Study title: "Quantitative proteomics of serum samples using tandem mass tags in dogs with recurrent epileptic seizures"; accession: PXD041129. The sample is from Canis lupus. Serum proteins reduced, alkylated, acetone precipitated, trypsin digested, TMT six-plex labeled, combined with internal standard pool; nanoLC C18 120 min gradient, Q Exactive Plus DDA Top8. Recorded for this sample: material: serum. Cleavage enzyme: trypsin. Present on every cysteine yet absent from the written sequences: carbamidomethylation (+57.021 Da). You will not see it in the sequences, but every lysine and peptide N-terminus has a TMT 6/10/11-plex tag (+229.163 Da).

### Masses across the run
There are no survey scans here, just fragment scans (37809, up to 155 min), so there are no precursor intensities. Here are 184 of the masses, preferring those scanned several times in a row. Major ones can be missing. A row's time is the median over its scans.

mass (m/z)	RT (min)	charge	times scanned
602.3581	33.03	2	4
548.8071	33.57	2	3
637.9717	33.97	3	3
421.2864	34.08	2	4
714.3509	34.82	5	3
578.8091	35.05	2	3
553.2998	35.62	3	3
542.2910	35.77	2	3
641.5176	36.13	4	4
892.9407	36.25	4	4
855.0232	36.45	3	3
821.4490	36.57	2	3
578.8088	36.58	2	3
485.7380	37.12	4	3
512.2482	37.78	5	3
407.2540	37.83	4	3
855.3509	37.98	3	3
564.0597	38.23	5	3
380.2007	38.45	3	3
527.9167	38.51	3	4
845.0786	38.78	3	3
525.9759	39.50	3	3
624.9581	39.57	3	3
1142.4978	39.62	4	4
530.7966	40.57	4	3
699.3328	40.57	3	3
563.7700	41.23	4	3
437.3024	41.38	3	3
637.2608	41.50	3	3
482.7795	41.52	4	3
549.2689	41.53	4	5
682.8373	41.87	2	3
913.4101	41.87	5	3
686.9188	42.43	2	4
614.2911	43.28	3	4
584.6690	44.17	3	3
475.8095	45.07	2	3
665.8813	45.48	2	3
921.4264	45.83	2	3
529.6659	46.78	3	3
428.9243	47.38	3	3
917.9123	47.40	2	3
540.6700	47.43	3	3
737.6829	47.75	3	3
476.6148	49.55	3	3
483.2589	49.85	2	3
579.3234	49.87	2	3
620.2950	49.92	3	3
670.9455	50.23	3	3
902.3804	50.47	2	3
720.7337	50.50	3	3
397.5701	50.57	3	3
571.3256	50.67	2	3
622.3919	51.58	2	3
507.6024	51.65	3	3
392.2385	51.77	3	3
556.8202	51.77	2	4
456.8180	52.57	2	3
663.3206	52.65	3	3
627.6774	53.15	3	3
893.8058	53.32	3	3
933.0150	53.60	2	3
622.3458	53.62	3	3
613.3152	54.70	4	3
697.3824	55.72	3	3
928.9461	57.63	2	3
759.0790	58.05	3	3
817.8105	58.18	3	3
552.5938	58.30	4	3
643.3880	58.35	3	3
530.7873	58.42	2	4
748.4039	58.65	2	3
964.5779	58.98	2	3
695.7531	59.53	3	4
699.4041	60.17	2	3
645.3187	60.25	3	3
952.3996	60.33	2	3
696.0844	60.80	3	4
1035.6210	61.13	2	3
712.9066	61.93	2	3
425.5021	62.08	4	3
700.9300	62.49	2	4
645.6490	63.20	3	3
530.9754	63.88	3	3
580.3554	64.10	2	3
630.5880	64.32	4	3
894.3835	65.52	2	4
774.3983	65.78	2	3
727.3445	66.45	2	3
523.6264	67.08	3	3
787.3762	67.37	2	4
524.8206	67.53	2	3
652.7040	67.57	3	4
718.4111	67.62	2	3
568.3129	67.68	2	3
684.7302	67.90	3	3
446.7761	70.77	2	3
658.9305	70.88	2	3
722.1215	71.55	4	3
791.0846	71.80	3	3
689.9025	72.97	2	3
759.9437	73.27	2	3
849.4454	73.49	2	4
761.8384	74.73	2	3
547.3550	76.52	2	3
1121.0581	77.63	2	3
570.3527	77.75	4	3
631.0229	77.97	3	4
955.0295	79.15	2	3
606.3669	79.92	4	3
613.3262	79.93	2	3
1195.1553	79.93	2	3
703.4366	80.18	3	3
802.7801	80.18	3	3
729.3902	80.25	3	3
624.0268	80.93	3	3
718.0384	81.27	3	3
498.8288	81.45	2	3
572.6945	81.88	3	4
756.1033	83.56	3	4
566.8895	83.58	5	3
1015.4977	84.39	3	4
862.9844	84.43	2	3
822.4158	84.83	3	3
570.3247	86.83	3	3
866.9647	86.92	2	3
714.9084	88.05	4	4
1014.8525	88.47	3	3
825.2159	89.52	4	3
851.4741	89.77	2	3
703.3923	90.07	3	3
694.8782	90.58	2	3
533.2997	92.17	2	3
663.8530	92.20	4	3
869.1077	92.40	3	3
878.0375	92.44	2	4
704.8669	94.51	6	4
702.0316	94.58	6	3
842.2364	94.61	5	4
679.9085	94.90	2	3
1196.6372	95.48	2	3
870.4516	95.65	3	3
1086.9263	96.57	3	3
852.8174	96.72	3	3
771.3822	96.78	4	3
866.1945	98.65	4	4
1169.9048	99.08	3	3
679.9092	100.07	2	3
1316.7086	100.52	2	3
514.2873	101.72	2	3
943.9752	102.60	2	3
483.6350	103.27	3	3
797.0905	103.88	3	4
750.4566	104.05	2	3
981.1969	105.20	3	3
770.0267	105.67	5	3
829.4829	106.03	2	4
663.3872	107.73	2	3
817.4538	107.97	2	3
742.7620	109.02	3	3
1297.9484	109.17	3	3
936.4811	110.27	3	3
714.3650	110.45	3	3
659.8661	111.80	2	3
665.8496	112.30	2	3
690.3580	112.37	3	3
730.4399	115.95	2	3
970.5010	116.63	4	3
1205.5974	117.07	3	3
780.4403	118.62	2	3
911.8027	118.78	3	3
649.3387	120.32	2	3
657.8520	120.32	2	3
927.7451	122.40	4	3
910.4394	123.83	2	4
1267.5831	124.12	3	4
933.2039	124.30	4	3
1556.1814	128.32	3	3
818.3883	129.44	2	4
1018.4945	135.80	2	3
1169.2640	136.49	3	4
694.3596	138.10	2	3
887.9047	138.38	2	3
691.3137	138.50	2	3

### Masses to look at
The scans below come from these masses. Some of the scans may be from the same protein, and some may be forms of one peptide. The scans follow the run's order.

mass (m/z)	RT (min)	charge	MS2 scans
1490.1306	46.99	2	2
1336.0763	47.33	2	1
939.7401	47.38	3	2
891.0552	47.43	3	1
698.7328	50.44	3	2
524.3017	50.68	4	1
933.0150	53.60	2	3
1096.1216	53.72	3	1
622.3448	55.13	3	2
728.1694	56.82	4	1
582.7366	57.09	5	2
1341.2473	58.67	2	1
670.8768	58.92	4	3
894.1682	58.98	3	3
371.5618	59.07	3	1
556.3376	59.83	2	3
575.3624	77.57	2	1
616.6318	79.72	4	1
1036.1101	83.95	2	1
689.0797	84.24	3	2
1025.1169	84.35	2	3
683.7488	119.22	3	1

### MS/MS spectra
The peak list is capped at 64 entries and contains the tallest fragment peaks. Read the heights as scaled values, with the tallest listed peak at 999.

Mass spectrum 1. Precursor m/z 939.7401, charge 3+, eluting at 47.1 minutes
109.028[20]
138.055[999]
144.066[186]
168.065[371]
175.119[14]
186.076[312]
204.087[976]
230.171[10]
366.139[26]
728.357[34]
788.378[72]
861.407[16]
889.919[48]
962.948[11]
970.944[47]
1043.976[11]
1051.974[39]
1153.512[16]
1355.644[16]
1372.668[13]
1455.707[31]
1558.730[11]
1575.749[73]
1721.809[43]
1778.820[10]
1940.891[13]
Fragment ions: none
Possible peptides: no reliable match

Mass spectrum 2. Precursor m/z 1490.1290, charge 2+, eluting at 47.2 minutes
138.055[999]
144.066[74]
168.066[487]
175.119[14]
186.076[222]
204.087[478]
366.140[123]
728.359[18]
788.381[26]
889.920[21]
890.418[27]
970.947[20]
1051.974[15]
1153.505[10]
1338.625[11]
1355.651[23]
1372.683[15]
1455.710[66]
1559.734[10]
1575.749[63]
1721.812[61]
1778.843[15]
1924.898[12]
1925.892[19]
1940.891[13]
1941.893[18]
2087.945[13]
Fragment ions: none
Possible peptides: unknown

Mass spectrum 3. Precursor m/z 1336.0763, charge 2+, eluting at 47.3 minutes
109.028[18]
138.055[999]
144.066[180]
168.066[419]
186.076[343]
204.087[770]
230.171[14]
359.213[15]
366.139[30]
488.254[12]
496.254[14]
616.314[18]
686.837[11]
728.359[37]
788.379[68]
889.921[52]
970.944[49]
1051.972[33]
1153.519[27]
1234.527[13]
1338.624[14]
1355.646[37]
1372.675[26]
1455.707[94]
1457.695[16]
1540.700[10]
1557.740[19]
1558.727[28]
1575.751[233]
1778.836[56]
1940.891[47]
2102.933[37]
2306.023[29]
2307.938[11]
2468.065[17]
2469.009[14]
Fragment ions:
mz,ion
496.25,y4
359.21,b1
488.25,b2
616.31,b3
138.06,ox HexNAc fragment
144.07,ox HexNAc fragment
168.07,ox HexNAc-2H2O
186.08,ox HexNAc-H2O
204.09,ox HexNAc
366.14,ox HexHexNAc
686.84,Y0(2+)
788.38,Y1(2+)
889.92,Y2(2+)
970.94,Y3(2+)
1051.97,Y4(2+)
1372.68,Y0
1575.75,Y1
1778.84,Y2
1940.89,Y3
2102.93,Y4
230.17,cleaved tag
Possible peptides: {"EEQFN[Glycan:HexNAc4Hex3]GTYR": "90%"}
Protein: Ig-like domain-containing protein (A0A8I3NT93)

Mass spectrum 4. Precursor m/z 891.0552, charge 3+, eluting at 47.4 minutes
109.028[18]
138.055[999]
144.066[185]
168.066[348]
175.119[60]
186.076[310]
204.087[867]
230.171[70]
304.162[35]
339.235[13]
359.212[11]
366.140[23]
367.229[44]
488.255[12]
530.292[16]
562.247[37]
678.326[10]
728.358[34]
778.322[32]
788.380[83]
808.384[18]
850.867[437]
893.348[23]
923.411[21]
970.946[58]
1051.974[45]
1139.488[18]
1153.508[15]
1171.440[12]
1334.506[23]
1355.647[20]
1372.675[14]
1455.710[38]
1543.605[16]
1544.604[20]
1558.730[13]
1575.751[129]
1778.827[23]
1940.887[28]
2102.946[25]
Fragment ions:
mz,ion
175.12,y1
359.21,b1
488.26,b2
138.06,ox HexNAc fragment
144.07,ox HexNAc fragment
168.07,ox HexNAc-2H2O
186.08,ox HexNAc-H2O
204.09,ox HexNAc
366.14,ox HexHexNAc
788.38,Y1(2+)
970.95,Y3(2+)
1051.97,Y4(2+)
1372.68,Y0
1575.75,Y1
1778.83,Y2
1940.89,Y3
2102.95,Y4
230.17,cleaved tag
Possible peptides: {"EEQFN[Glycan:HexNAc4Hex3]GTYR": "90%"}
Protein: Ig-like domain-containing protein (A0A8I3NT93)

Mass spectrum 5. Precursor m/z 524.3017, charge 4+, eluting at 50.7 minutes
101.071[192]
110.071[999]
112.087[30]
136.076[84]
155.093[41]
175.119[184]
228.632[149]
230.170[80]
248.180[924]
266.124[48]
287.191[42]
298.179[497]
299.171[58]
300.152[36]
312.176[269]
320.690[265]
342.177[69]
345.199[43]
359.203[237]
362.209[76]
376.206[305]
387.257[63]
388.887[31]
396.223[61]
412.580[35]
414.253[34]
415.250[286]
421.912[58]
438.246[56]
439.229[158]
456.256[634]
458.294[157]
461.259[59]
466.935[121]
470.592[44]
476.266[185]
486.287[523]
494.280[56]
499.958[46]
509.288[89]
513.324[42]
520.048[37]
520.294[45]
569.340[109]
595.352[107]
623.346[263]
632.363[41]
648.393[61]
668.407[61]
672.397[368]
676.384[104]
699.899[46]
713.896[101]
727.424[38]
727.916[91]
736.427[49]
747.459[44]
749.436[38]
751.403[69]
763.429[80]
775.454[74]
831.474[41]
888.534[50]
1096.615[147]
Fragment ions:
mz,ion
175.12,y1
359.20,y3
456.26,y4
228.63,y4(2+)
569.34,y5
668.41,y6
831.47,y7
509.29,y9(2+)
342.18,y3-NH3
438.25,y4-H2O
439.23,y4-NH3
1096.62,y10-H2O
362.21,int VYV
101.07,immonium Q
110.07,immonium H
112.09,immonium R-NH3
136.08,immonium Y
230.17,cleaved tag
Possible peptides: {"ARGQAHQPSVYVLPPSR selected as M+2": "85%", "something else": "15%"}
Protein: Ig-like domain-containing protein (A0A8I3NT93)

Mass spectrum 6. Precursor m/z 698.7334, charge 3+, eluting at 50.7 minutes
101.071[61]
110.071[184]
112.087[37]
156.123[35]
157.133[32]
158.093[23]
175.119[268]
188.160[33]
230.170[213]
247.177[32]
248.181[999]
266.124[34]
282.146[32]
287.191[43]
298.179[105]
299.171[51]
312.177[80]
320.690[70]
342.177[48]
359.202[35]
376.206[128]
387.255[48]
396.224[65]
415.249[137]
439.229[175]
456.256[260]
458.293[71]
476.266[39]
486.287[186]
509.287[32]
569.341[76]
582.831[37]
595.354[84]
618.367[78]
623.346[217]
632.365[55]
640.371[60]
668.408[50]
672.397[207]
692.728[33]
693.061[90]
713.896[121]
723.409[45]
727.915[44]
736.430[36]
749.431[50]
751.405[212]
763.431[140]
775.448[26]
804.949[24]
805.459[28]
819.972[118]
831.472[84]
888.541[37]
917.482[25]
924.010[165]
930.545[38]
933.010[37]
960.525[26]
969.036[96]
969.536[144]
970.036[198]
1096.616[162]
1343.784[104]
Fragment ions:
mz,ion
175.12,y1
359.20,y3
456.26,y4
569.34,y5
668.41,y6
831.47,y7
930.55,y8
509.29,y9(2+)
158.09,y1-NH3
342.18,y3-NH3
439.23,y4-NH3
1096.62,y10-H2O
960.53,b7-H2O
282.15,int PPS
101.07,immonium Q
110.07,immonium H
112.09,immonium R-NH3
230.17,cleaved tag
Possible peptides: {"ARGQAHQPSVYVLPPSR selected as M+2": "90%"}
Protein: Ig-like domain-containing protein (A0A8I3NT93)

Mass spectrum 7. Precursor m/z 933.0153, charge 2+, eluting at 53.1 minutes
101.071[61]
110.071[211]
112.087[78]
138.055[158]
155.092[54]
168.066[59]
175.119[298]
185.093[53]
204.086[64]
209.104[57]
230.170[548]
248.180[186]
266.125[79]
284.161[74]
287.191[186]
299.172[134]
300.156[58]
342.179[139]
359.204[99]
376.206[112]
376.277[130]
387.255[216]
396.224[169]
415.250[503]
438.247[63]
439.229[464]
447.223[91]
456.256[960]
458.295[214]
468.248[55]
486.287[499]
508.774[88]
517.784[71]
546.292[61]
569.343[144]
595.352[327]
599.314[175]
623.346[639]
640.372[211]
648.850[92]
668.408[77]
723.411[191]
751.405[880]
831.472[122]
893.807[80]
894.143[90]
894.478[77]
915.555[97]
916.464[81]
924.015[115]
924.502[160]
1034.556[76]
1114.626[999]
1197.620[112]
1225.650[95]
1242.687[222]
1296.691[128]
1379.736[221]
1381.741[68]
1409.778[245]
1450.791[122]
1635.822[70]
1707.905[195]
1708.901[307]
Fragment ions:
mz,ion
175.12,y1
359.20,y3
456.26,y4
569.34,y5
668.41,y6
831.47,y7
1114.63,y10
1242.69,y11
1379.74,y12
1450.79,y13
287.19,b1
415.25,b2
486.29,b3
623.35,b4
751.41,b5
468.25,b7(2+)
1034.56,b8
517.78,b8(2+)
1197.62,b9
599.31,b9(2+)
1296.69,b10
648.85,b10(2+)
1409.78,b11
342.18,y3-NH3
438.25,y4-H2O
439.23,y4-NH3
1225.65,y11-NH3
508.77,b8-H2O(2+)
387.26,a2
458.30,a3
595.35,a4
723.41,a5
924.02,precursor-H2O(2+)
924.50,precursor-NH3(2+)
185.09,int PS
209.10,int AH
266.13,int HQ
284.16,int PSV
447.22,int PSVY
546.29,int PSVYV
101.07,immonium Q
110.07,immonium H
112.09,immonium R-NH3
230.17,cleaved tag
Possible peptides: {"GQAHQPSVYVLPPSR": "99%"}
Protein: Ig-like domain-containing protein (A0A8I3NT93)

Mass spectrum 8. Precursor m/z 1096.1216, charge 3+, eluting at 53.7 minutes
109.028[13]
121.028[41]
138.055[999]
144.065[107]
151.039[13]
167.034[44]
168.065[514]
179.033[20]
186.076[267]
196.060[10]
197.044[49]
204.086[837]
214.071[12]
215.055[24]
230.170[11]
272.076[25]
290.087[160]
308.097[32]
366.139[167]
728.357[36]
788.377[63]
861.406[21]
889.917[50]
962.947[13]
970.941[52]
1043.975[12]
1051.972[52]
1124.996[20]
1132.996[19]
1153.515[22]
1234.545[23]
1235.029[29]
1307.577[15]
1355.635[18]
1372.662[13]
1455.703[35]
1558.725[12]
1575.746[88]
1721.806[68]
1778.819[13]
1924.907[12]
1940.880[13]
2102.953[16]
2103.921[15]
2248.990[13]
Fragment ions: none
Possible peptides: unidentified

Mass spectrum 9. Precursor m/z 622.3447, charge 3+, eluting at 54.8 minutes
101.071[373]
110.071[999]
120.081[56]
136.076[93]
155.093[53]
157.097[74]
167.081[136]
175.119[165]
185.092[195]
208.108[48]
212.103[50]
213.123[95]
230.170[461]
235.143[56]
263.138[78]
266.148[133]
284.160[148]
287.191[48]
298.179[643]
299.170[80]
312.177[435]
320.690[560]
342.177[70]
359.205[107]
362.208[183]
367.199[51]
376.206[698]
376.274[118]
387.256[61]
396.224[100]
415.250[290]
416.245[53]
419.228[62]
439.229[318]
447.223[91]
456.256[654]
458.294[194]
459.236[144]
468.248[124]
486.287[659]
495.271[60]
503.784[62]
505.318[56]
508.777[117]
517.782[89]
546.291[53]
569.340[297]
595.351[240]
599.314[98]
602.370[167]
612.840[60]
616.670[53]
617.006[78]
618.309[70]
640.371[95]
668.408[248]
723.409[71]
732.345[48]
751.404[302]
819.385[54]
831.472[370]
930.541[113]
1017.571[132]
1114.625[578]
The same neutral mass as scan 7, at another charge, but 2 min later. Shared peaks include that scan's b9(2+), y1, y3, y4, y5, y6, y7 and y10.
Fragment ions:
mz,ion
175.12,y1
359.21,y3
456.26,y4
569.34,y5
668.41,y6
831.47,y7
930.54,y8
1017.57,y9
1114.63,y10
287.19,b1
415.25,b2
486.29,b3
312.18,b4(2+)
751.40,b5
376.21,b5(2+)
468.25,b7(2+)
517.78,b8(2+)
599.31,b9(2+)
342.18,y3-NH3
439.23,y4-NH3
612.84,y11-H2O(2+)
367.20,b5-H2O(2+)
508.78,b8-H2O(2+)
387.26,a2
458.29,a3
723.41,a5
616.67,precursor-NH3(3+)
157.10,int PS-CO
167.08,int PS-H2O
185.09,int PS
235.14,int VY-CO
263.14,int VY
266.15,int PSV-H2O
284.16,int PSV
362.21,int VYV
447.22,int PSVY
546.29,int PSVYV
101.07,immonium Q
110.07,immonium H
136.08,immonium Y
230.17,cleaved tag
617.01,precursor-NH3(3+) isotope
Possible peptides: {"GQAHQPSVYVLPPSR": "99%"}
Protein: Ig-like domain-containing protein (A0A8I3NT93)

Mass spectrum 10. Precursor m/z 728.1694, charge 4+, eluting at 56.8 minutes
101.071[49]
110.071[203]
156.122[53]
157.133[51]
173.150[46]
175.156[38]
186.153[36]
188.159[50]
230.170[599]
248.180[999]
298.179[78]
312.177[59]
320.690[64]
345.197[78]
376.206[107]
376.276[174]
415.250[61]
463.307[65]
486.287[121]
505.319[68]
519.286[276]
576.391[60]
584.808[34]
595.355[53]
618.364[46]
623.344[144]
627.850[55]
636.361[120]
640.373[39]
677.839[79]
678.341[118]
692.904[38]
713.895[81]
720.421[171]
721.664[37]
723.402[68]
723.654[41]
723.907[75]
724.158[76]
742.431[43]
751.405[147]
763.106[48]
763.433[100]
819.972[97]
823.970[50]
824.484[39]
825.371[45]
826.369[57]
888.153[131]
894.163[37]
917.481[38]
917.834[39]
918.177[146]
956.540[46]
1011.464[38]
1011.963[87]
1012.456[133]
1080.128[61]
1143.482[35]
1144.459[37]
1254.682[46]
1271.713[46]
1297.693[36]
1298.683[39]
Fragment ions:
mz,ion
376.28,y1
463.31,y2
576.39,y3
1271.71,y9
636.36,y9(2+)
692.90,y10(2+)
742.43,y11(2+)
823.97,y12(2+)
1254.68,y9-NH3
627.85,y9-NH3(2+)
956.54,y15-H2O(2+)
723.40,precursor-NH3(4+)
101.07,immonium Q
110.07,immonium H
230.17,cleaved tag
723.65,precursor-NH3(4+) isotope
723.91,precursor-NH3(4+) 2nd isotope
724.16,precursor-NH3(4+) 3rd isotope
Possible peptides: {"ARGQAHQPSVYVLPPSREELSK selected as M+2": "75%", "something else": "25%"}
Protein: Ig-like domain-containing protein (A0A8I3NT93), if the peptide is right

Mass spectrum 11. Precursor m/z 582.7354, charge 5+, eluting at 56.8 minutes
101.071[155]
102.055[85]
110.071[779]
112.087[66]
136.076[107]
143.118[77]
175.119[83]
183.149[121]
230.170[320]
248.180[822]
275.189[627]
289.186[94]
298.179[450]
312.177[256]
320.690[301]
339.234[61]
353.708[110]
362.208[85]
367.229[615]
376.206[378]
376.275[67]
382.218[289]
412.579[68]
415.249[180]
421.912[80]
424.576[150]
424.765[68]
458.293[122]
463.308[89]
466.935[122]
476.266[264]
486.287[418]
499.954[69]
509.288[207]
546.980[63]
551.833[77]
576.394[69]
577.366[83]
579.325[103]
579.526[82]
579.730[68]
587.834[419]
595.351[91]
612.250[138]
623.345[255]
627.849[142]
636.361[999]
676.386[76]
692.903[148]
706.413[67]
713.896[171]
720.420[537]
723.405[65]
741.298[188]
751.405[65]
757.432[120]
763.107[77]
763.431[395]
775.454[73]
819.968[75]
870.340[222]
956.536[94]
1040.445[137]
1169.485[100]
Fragment ions: none
Possible peptides: no confident match

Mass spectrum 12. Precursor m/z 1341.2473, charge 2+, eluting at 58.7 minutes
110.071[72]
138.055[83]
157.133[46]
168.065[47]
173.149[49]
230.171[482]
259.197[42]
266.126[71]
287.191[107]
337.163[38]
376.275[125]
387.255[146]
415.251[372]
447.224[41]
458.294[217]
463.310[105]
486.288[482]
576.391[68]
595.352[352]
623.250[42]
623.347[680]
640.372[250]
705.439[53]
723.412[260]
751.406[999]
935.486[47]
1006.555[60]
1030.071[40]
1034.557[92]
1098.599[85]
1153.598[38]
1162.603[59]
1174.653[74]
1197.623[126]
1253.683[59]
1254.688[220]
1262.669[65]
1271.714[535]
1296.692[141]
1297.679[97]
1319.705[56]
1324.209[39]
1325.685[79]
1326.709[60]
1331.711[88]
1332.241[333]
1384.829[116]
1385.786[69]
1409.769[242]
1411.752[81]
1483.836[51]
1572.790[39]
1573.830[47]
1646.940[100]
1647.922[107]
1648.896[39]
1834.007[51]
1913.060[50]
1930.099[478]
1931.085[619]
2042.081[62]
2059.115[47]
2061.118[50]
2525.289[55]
Fragment ions:
mz,ion
376.28,y1
463.31,y2
576.39,y3
705.44,y4
1174.65,y8
1271.71,y9
1646.94,y12
1930.10,y15
287.19,b1
415.25,b2
486.29,b3
623.35,b4
751.41,b5
935.49,b7
1034.56,b8
1197.62,b9
1296.69,b10
1409.77,b11
1254.69,y9-NH3
1913.06,y15-NH3
259.20,a1
387.26,a2
458.29,a3
595.35,a4
723.41,a5
1332.24,precursor-NH3(2+)
266.13,int HQ
337.16,int QAH
447.22,int PSVY
110.07,immonium H
230.17,cleaved tag
Possible peptides: {"GQAHQPSVYVLPPSREELSK selected as M+1": "99%"}
Protein: Ig-like domain-containing protein (A0A8I3NT93)

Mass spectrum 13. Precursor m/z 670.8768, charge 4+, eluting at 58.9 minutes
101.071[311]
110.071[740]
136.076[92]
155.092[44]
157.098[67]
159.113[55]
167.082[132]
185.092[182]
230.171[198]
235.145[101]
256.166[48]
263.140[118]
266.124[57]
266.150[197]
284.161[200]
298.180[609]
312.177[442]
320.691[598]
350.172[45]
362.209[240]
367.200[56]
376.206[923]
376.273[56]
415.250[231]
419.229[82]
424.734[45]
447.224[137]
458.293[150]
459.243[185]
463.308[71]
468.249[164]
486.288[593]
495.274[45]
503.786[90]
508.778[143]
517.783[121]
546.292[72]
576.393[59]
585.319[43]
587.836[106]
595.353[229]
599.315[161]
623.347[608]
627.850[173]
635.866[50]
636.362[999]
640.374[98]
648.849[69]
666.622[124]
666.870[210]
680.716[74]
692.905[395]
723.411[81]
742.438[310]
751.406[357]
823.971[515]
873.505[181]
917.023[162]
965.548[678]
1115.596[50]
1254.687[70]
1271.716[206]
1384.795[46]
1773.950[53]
Relative to scan 7, the neutral mass is about 815.46 Da heavier. The peaks in common include scan 7's b2, b3, b4, b5, b7(2+), b8(2+), b9(2+) and b10(2+). Shifted by that mass: that scan's y4 to 1271.72 (y9 here), y5 to 1384.80 (y10 here).
Fragment ions:
mz,ion
376.27,y1
463.31,y2
576.39,y3
587.84,y8(2+)
1271.72,y9
636.36,y9(2+)
1384.80,y10
692.91,y10(2+)
742.44,y11(2+)
823.97,y12(2+)
873.51,y13(2+)
917.02,y14(2+)
965.55,y15(2+)
415.25,b2
486.29,b3
623.35,b4
312.18,b4(2+)
751.41,b5
376.21,b5(2+)
424.73,b6(2+)
468.25,b7(2+)
517.78,b8(2+)
599.32,b9(2+)
648.85,b10(2+)
1254.69,y9-NH3
627.85,y9-NH3(2+)
367.20,b5-H2O(2+)
459.24,b7-H2O(2+)
508.78,b8-H2O(2+)
458.29,a3
595.35,a4
723.41,a5
666.62,precursor-NH3(4+)
157.10,int PS-CO
167.08,int PS-H2O
185.09,int PS
235.15,int VY-CO
263.14,int VY
266.12,int HQ
266.15,int PSV-H2O
284.16,int PSV
350.17,int SVY
362.21,int VYV
447.22,int PSVY
546.29,int PSVYV
101.07,immonium Q
110.07,immonium H
136.08,immonium Y
230.17,cleaved tag
666.87,precursor-NH3(4+) isotope
Possible peptides: {"GQAHQPSVYVLPPSREELSK": "99%"}
Protein: Ig-like domain-containing protein (A0A8I3NT93)

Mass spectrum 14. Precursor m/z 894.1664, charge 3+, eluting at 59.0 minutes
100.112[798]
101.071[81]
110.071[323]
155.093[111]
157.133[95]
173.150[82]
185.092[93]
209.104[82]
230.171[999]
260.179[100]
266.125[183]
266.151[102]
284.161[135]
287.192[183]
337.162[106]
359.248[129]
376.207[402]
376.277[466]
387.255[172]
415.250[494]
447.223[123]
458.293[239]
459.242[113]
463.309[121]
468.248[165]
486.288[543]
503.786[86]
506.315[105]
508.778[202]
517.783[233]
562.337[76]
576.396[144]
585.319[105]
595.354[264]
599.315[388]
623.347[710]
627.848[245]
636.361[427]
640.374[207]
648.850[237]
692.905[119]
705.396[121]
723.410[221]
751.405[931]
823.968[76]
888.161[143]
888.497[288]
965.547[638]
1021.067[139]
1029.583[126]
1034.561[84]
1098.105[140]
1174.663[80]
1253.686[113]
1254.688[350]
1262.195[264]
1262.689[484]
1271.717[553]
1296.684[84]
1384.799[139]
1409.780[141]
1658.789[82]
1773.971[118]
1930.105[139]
The same neutral mass as scan 13, in a different charge state and at about the same time. Recurring here: that scan's y2, y3, y9, y9(2+), y10, y10(2+), y12(2+) and y15(2+).
Fragment ions:
mz,ion
376.28,y1
463.31,y2
576.40,y3
1174.66,y8
1271.72,y9
636.36,y9(2+)
1384.80,y10
692.91,y10(2+)
823.97,y12(2+)
965.55,y15(2+)
1029.58,y16(2+)
1098.11,y17(2+)
287.19,b1
415.25,b2
486.29,b3
623.35,b4
751.41,b5
376.21,b5(2+)
468.25,b7(2+)
1034.56,b8
517.78,b8(2+)
599.32,b9(2+)
1296.68,b10
648.85,b10(2+)
1409.78,b11
705.40,b11(2+)
359.25,y1-NH3
1254.69,y9-NH3
627.85,y9-NH3(2+)
1021.07,y16-NH3(2+)
459.24,b7-H2O(2+)
508.78,b8-H2O(2+)
387.26,a2
458.29,a3
595.35,a4
723.41,a5
888.16,precursor-H2O(3+)
888.50,precursor-NH3(3+)
185.09,int PS
209.10,int AH
266.13,int HQ
266.15,int PSV-H2O
284.16,int PSV
337.16,int QAH
447.22,int PSVY
101.07,immonium Q
110.07,immonium H
230.17,cleaved tag
Possible peptides: {"GQAHQPSVYVLPPSREELSK": "99%"}
Protein: Ig-like domain-containing protein (A0A8I3NT93)

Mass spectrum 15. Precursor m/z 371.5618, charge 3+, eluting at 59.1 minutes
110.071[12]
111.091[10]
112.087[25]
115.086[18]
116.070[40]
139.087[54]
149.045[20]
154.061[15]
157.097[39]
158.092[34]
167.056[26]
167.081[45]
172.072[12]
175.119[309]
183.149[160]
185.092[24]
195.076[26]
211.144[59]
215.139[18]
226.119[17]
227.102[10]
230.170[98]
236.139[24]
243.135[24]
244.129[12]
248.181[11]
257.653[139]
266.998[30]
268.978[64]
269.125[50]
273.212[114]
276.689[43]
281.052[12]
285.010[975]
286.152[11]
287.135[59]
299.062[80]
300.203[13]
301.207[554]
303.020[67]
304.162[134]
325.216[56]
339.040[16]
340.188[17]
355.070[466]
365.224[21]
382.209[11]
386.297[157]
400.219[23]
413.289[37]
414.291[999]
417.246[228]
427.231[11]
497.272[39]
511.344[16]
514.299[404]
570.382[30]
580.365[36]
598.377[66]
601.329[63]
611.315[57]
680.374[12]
Fragment ions:
mz,ion
175.12,y1
304.16,y2
417.25,y3
514.30,y4
257.65,y4(2+)
601.33,y5
301.21,b1
414.29,b2
511.34,b3
598.38,b4
158.09,y1-NH3
286.15,y2-H2O
287.14,y2-NH3
400.22,y3-NH3
497.27,y4-NH3
680.37,y6-H2O
580.37,b4-H2O
273.21,a1
386.30,a2
570.38,a4
365.22,precursor-H2O(3+)
157.10,int PS-CO
167.08,int PS-H2O
183.15,int LP-CO
185.09,int PS
211.14,int LP
215.14,int IE-CO
243.14,int IE
340.19,int PIE
112.09,immonium R-NH3
230.17,cleaved tag
Possible peptides: {"ALPSPIER selected as M+1": "99%"}
Protein: Ig-like domain-containing protein (A0A8I3NT93)

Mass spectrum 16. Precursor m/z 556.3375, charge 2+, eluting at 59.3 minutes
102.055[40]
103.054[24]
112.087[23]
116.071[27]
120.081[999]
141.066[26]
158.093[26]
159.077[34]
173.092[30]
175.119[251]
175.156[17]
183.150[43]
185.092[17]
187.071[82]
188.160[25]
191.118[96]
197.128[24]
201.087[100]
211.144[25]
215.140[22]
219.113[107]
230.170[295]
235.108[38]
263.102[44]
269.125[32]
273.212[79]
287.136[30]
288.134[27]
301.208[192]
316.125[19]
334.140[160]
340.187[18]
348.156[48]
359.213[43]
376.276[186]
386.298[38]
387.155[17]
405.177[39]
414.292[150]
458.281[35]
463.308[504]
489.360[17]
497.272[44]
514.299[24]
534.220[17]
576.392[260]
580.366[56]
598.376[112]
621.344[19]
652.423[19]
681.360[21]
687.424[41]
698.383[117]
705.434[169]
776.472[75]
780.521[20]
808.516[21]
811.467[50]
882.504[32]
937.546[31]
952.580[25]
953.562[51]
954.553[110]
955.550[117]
Fragment ions:
mz,ion
175.12,y1
514.30,y4
698.38,y6
811.47,y7
301.21,b1
414.29,b2
598.38,b4
808.52,b6
158.09,y1-NH3
287.14,y2-NH3
497.27,y4-NH3
681.36,y6-NH3
580.37,b4-H2O
273.21,a1
386.30,a2
780.52,a6
340.19,int PIE
102.06,immonium E
112.09,immonium R-NH3
230.17,cleaved tag
Possible peptides: {"ALPSPIER": "99%"}
Protein: Ig-like domain-containing protein (A0A8I3NT93)

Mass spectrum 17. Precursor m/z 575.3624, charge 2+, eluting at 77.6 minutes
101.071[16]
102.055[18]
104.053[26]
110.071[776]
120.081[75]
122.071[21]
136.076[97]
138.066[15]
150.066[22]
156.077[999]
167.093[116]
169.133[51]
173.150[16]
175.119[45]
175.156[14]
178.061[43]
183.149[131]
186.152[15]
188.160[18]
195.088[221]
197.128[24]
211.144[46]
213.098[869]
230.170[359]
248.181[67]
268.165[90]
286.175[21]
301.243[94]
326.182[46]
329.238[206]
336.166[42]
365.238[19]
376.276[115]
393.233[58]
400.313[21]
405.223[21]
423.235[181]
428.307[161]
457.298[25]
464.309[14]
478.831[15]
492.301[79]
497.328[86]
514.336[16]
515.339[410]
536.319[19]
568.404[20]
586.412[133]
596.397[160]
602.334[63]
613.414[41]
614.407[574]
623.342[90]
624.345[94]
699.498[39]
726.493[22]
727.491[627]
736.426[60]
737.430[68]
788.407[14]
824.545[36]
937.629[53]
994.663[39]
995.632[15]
Fragment ions:
mz,ion
156.08,y1
213.10,y2
326.18,y3
423.24,y4
536.32,y5
329.24,b1
428.31,b2
515.34,b3
614.41,b4
727.49,b5
824.55,b6
937.63,b7
138.07,y1-H2O
195.09,y2-H2O
405.22,y4-H2O
497.33,b3-H2O
596.40,b4-H2O
301.24,a1
400.31,a2
586.41,a4
699.50,a5
183.15,int LP-CO
211.14,int LP
268.17,int PIG
286.18,int VSV
110.07,immonium H
230.17,cleaved tag
Possible peptides: {"VVSVLPIGH": "99%"}
Protein: Ig-like domain-containing protein (A0A8I3NT93)

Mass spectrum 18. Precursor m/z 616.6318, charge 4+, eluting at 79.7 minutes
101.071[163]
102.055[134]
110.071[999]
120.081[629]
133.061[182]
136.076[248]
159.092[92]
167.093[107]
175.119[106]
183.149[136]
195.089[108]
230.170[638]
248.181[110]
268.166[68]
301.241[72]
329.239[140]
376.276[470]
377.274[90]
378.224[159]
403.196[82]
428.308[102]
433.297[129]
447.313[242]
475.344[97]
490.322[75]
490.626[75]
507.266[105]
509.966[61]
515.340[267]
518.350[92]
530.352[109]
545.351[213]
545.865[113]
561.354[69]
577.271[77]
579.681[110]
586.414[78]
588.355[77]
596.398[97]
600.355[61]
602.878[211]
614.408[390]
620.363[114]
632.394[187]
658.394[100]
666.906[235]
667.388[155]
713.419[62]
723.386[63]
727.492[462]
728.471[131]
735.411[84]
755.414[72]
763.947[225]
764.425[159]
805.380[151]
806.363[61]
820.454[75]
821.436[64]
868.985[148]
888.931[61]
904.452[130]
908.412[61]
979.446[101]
Relative to scan 17, this peptide measures about 1313.79 Da heavier. Recurring here: that scan's b1, b2, b3, b4 and b5.
Fragment ions:
mz,ion
376.28,y1
433.30,y2
602.88,y6(2+)
666.91,y7(2+)
490.63,y8(3+)
763.95,y9(2+)
579.68,y11(3+)
329.24,b1
428.31,b2
515.34,b3
614.41,b4
727.49,b5
658.39,y7-NH3(2+)
596.40,b4-H2O
301.24,a1
586.41,a4
268.17,int PIG
101.07,immonium Q
110.07,immonium H
159.09,immonium W
230.17,cleaved tag
Possible peptides: {"VVSVLPIGHQDWLKGK": "99%"}
Protein: Ig-like domain-containing protein (A0A8I3NT93)

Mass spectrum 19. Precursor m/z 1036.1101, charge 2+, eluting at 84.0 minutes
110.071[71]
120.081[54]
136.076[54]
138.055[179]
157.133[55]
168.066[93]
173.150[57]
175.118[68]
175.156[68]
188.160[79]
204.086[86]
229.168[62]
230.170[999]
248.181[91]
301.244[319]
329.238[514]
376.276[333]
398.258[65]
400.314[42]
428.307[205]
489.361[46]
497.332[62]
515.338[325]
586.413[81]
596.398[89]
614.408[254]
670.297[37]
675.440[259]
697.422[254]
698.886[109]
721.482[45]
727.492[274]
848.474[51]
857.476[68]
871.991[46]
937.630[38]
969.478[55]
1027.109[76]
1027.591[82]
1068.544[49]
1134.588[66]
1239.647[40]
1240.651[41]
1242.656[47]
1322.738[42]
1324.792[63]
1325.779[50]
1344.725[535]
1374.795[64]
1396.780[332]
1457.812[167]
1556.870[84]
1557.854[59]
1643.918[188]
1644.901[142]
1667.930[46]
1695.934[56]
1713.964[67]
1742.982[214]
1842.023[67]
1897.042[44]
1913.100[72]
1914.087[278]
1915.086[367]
Compared with scan 18, the neutral mass is about 392.29 Da lighter. Recurring here: scan 18's b1, b2, b3, b4, b5 and y1.
Fragment ions:
mz,ion
376.28,y1
489.36,y2
675.44,y3
1134.59,y7
1344.73,y9
1457.81,y10
1556.87,y11
1643.92,y12
1742.98,y13
871.99,y13(2+)
329.24,b1
428.31,b2
515.34,b3
614.41,b4
727.49,b5
937.63,b7
1396.78,b11
698.89,b11(2+)
1695.93,b13
848.47,b13(2+)
497.33,b3-H2O
596.40,b4-H2O
301.24,a1
400.31,a2
586.41,a4
1027.11,precursor-H2O(2+)
1027.59,precursor-NH3(2+)
670.30,int PIGHQD[Cation:Na]
110.07,immonium H
230.17,cleaved tag
Possible peptides: {"VVSVLPIGHQDWLK and a sodium ion in place of a proton (+21.982 Da), position not fixed by the fragments": "90%"}
Protein: Ig-like domain-containing protein (A0A8I3NT93)

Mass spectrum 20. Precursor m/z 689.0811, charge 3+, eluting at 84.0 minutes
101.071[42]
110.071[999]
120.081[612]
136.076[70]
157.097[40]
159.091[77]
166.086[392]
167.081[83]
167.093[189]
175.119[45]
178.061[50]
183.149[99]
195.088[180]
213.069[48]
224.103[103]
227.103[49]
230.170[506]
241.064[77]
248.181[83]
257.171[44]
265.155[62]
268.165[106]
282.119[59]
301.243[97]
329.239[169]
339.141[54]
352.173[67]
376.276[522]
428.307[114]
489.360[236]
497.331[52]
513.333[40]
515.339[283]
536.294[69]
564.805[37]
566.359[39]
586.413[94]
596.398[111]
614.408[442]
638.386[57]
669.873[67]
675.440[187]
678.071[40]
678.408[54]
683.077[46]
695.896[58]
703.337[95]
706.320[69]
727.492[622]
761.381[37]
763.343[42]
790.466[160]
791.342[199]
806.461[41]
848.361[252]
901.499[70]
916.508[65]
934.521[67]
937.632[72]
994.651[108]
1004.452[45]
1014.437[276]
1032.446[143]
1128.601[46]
Fragment ions: none
Possible peptides: unknown

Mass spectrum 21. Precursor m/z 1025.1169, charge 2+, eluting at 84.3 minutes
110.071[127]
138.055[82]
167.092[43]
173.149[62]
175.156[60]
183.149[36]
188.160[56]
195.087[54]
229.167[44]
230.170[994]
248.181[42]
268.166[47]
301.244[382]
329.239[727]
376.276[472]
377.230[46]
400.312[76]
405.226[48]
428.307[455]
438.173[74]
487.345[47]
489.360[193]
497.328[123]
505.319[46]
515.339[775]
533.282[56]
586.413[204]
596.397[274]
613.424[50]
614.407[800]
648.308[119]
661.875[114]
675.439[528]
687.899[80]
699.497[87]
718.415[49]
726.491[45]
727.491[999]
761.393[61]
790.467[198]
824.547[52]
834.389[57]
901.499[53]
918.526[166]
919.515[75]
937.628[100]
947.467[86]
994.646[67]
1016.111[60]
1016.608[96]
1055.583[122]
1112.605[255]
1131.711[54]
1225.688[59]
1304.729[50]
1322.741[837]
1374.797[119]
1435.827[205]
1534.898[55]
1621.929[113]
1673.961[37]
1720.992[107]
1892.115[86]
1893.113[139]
Compared with scan 19, the neutral mass is about 21.99 Da lighter. The peaks in common include that scan's b2, b3, b4, b5, b7, y1, y2 and y3. Moved by the same mass, divided by the ion's charge: that scan's b11 to 1374.80, b11(2+) to 687.90, b13 to 1673.96, y7 to 1112.61, y9 to 1322.74.
Fragment ions:
mz,ion
376.28,y1
489.36,y2
675.44,y3
790.47,y4
918.53,y5
1055.58,y6
1112.61,y7
1225.69,y8
1322.74,y9
661.88,y9(2+)
1435.83,y10
718.42,y10(2+)
1534.90,y11
1621.93,y12
1720.99,y13
329.24,b1
428.31,b2
515.34,b3
614.41,b4
727.49,b5
824.55,b6
937.63,b7
994.65,b8
1131.71,b9
1374.80,b11
687.90,b11(2+)
1673.96,b13
901.50,y5-NH3
1304.73,y9-H2O
497.33,b3-H2O
596.40,b4-H2O
301.24,a1
400.31,a2
487.35,a3
586.41,a4
699.50,a5
1016.11,precursor-H2O(2+)
1016.61,precursor-NH3(2+)
167.09,int GH-CO
195.09,int GH
268.17,int PIG
405.23,int PIGH
438.17,int GHQD
533.28,int PIGHQ
648.31,int PIGHQD
110.07,immonium H
230.17,cleaved tag
Possible peptides: {"VVSVLPIGHQDWLK": "99%"}
Protein: Ig-like domain-containing protein (A0A8I3NT93)

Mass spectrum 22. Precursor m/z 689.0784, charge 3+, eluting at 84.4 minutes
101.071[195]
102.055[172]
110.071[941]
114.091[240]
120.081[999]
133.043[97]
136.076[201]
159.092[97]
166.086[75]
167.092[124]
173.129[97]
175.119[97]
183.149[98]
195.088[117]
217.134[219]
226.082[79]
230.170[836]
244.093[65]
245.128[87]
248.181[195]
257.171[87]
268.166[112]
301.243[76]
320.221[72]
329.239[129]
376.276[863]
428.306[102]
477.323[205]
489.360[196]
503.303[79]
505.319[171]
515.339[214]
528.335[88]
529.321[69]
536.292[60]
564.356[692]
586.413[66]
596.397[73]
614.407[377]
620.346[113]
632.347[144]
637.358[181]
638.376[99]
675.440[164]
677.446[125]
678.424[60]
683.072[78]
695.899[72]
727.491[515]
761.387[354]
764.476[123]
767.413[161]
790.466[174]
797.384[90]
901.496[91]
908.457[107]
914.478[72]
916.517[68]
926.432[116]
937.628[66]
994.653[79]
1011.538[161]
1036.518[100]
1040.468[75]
Relative to scan 21, the neutral mass is about 15.99 Da heavier. Recurring here: scan 21's b4, b5, b7, b8, y1, y2, y3 and y4. Moved by the same mass, divided by the ion's charge: scan 21's b11(2+) to 695.90.
Fragment ions:
mz,ion
376.28,y1
489.36,y2
675.44,y3
790.47,y4
536.29,y6(2+)
329.24,b1
428.31,b2
515.34,b3
614.41,b4
727.49,b5
937.63,b7
994.65,b8
695.90,b11(2+)
901.50,y5-NH3
596.40,b4-H2O
301.24,a1
586.41,a4
683.07,precursor-H2O(3+)
268.17,int PIG
101.07,immonium Q
110.07,immonium H
159.09,immonium W
230.17,cleaved tag
Possible peptides: {"VVSVLPIGH[Oxidation]QDWLK": "75%", "something else": "25%"}
Protein: Ig-like domain-containing protein (A0A8I3NT93), if the peptide is right

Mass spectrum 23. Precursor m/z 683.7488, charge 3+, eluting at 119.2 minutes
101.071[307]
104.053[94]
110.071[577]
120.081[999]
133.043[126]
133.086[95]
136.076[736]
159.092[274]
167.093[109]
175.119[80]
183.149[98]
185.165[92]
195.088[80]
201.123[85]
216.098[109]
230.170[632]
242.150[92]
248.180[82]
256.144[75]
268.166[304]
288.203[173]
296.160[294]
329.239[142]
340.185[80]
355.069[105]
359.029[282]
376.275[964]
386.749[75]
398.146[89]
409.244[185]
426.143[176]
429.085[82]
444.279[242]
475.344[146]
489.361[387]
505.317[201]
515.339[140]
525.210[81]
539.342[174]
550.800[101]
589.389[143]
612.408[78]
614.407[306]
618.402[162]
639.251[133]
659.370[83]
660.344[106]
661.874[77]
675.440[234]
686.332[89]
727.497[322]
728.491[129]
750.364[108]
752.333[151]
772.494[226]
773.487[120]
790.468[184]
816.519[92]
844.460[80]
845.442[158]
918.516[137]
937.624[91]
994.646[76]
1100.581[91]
The same neutral mass as scan 21, in a different charge state, but 35 min later. The peaks in common include that scan's b7, b8, y1, y2, y3, y4, y5 and y9(2+).
Fragment ions:
mz,ion
376.28,y1
489.36,y2
675.44,y3
790.47,y4
918.52,y5
661.87,y9(2+)
329.24,b1
515.34,b3
614.41,b4
727.50,b5
937.62,b7
994.65,b8
268.17,int PIG
101.07,immonium Q
110.07,immonium H
159.09,immonium W
230.17,cleaved tag
Possible peptides: {"VVSVLPIGHQDWLK": "99%"}
Protein: Ig-like domain-containing protein (A0A8I3NT93)

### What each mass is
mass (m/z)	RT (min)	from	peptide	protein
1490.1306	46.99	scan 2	unknown	-
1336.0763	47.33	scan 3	EEQFN[Glycan:HexNAc4Hex3]GTYR	Ig-like domain-containing protein (A0A8I3NT93)
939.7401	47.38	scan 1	unknown	-
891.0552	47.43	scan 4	EEQFN[Glycan:HexNAc4Hex3]GTYR	Ig-like domain-containing protein (A0A8I3NT93)
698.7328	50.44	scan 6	ARGQAHQPSVYVLPPSR selected as M+2	Ig-like domain-containing protein (A0A8I3NT93)
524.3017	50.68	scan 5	ARGQAHQPSVYVLPPSR selected as M+2	Ig-like domain-containing protein (A0A8I3NT93)
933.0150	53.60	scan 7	GQAHQPSVYVLPPSR	Ig-like domain-containing protein (A0A8I3NT93)
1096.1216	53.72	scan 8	unknown	-
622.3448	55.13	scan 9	GQAHQPSVYVLPPSR	Ig-like domain-containing protein (A0A8I3NT93)
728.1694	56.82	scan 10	ARGQAHQPSVYVLPPSREELSK selected as M+2 (uncertain)	Ig-like domain-containing protein (A0A8I3NT93), if the peptide is right
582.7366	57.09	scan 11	unknown	-
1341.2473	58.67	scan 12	GQAHQPSVYVLPPSREELSK selected as M+1	Ig-like domain-containing protein (A0A8I3NT93)
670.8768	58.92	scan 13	GQAHQPSVYVLPPSREELSK	Ig-like domain-containing protein (A0A8I3NT93)
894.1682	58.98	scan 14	GQAHQPSVYVLPPSREELSK	Ig-like domain-containing protein (A0A8I3NT93)
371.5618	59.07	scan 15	ALPSPIER selected as M+1	Ig-like domain-containing protein (A0A8I3NT93)
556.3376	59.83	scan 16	ALPSPIER	Ig-like domain-containing protein (A0A8I3NT93)
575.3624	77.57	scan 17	VVSVLPIGH	Ig-like domain-containing protein (A0A8I3NT93)
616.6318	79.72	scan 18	VVSVLPIGHQDWLKGK	Ig-like domain-containing protein (A0A8I3NT93)
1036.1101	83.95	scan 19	VVSVLPIGHQDWLK with a sodium ion in place of a proton (+21.982 Da) (unlocalised)	Ig-like domain-containing protein (A0A8I3NT93)
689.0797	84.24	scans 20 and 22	VVSVLPIGH[Oxidation]QDWLK (uncertain)	Ig-like domain-containing protein (A0A8I3NT93), if the peptide is right
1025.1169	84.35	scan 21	VVSVLPIGHQDWLK	Ig-like domain-containing protein (A0A8I3NT93)
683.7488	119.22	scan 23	VVSVLPIGHQDWLK	Ig-like domain-containing protein (A0A8I3NT93)

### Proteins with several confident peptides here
- Scans 3, 4, 5, 6, 7, 9, 12, 13, 14, 15, 16, 17, 18, 19, 21 and 23: 8 peptides of Ig-like domain-containing protein (A0A8I3NT93). These scans cover residues 310-334, 344-351 and 356-377 of its 466 residues. Scans 10 and 22 may belong here too.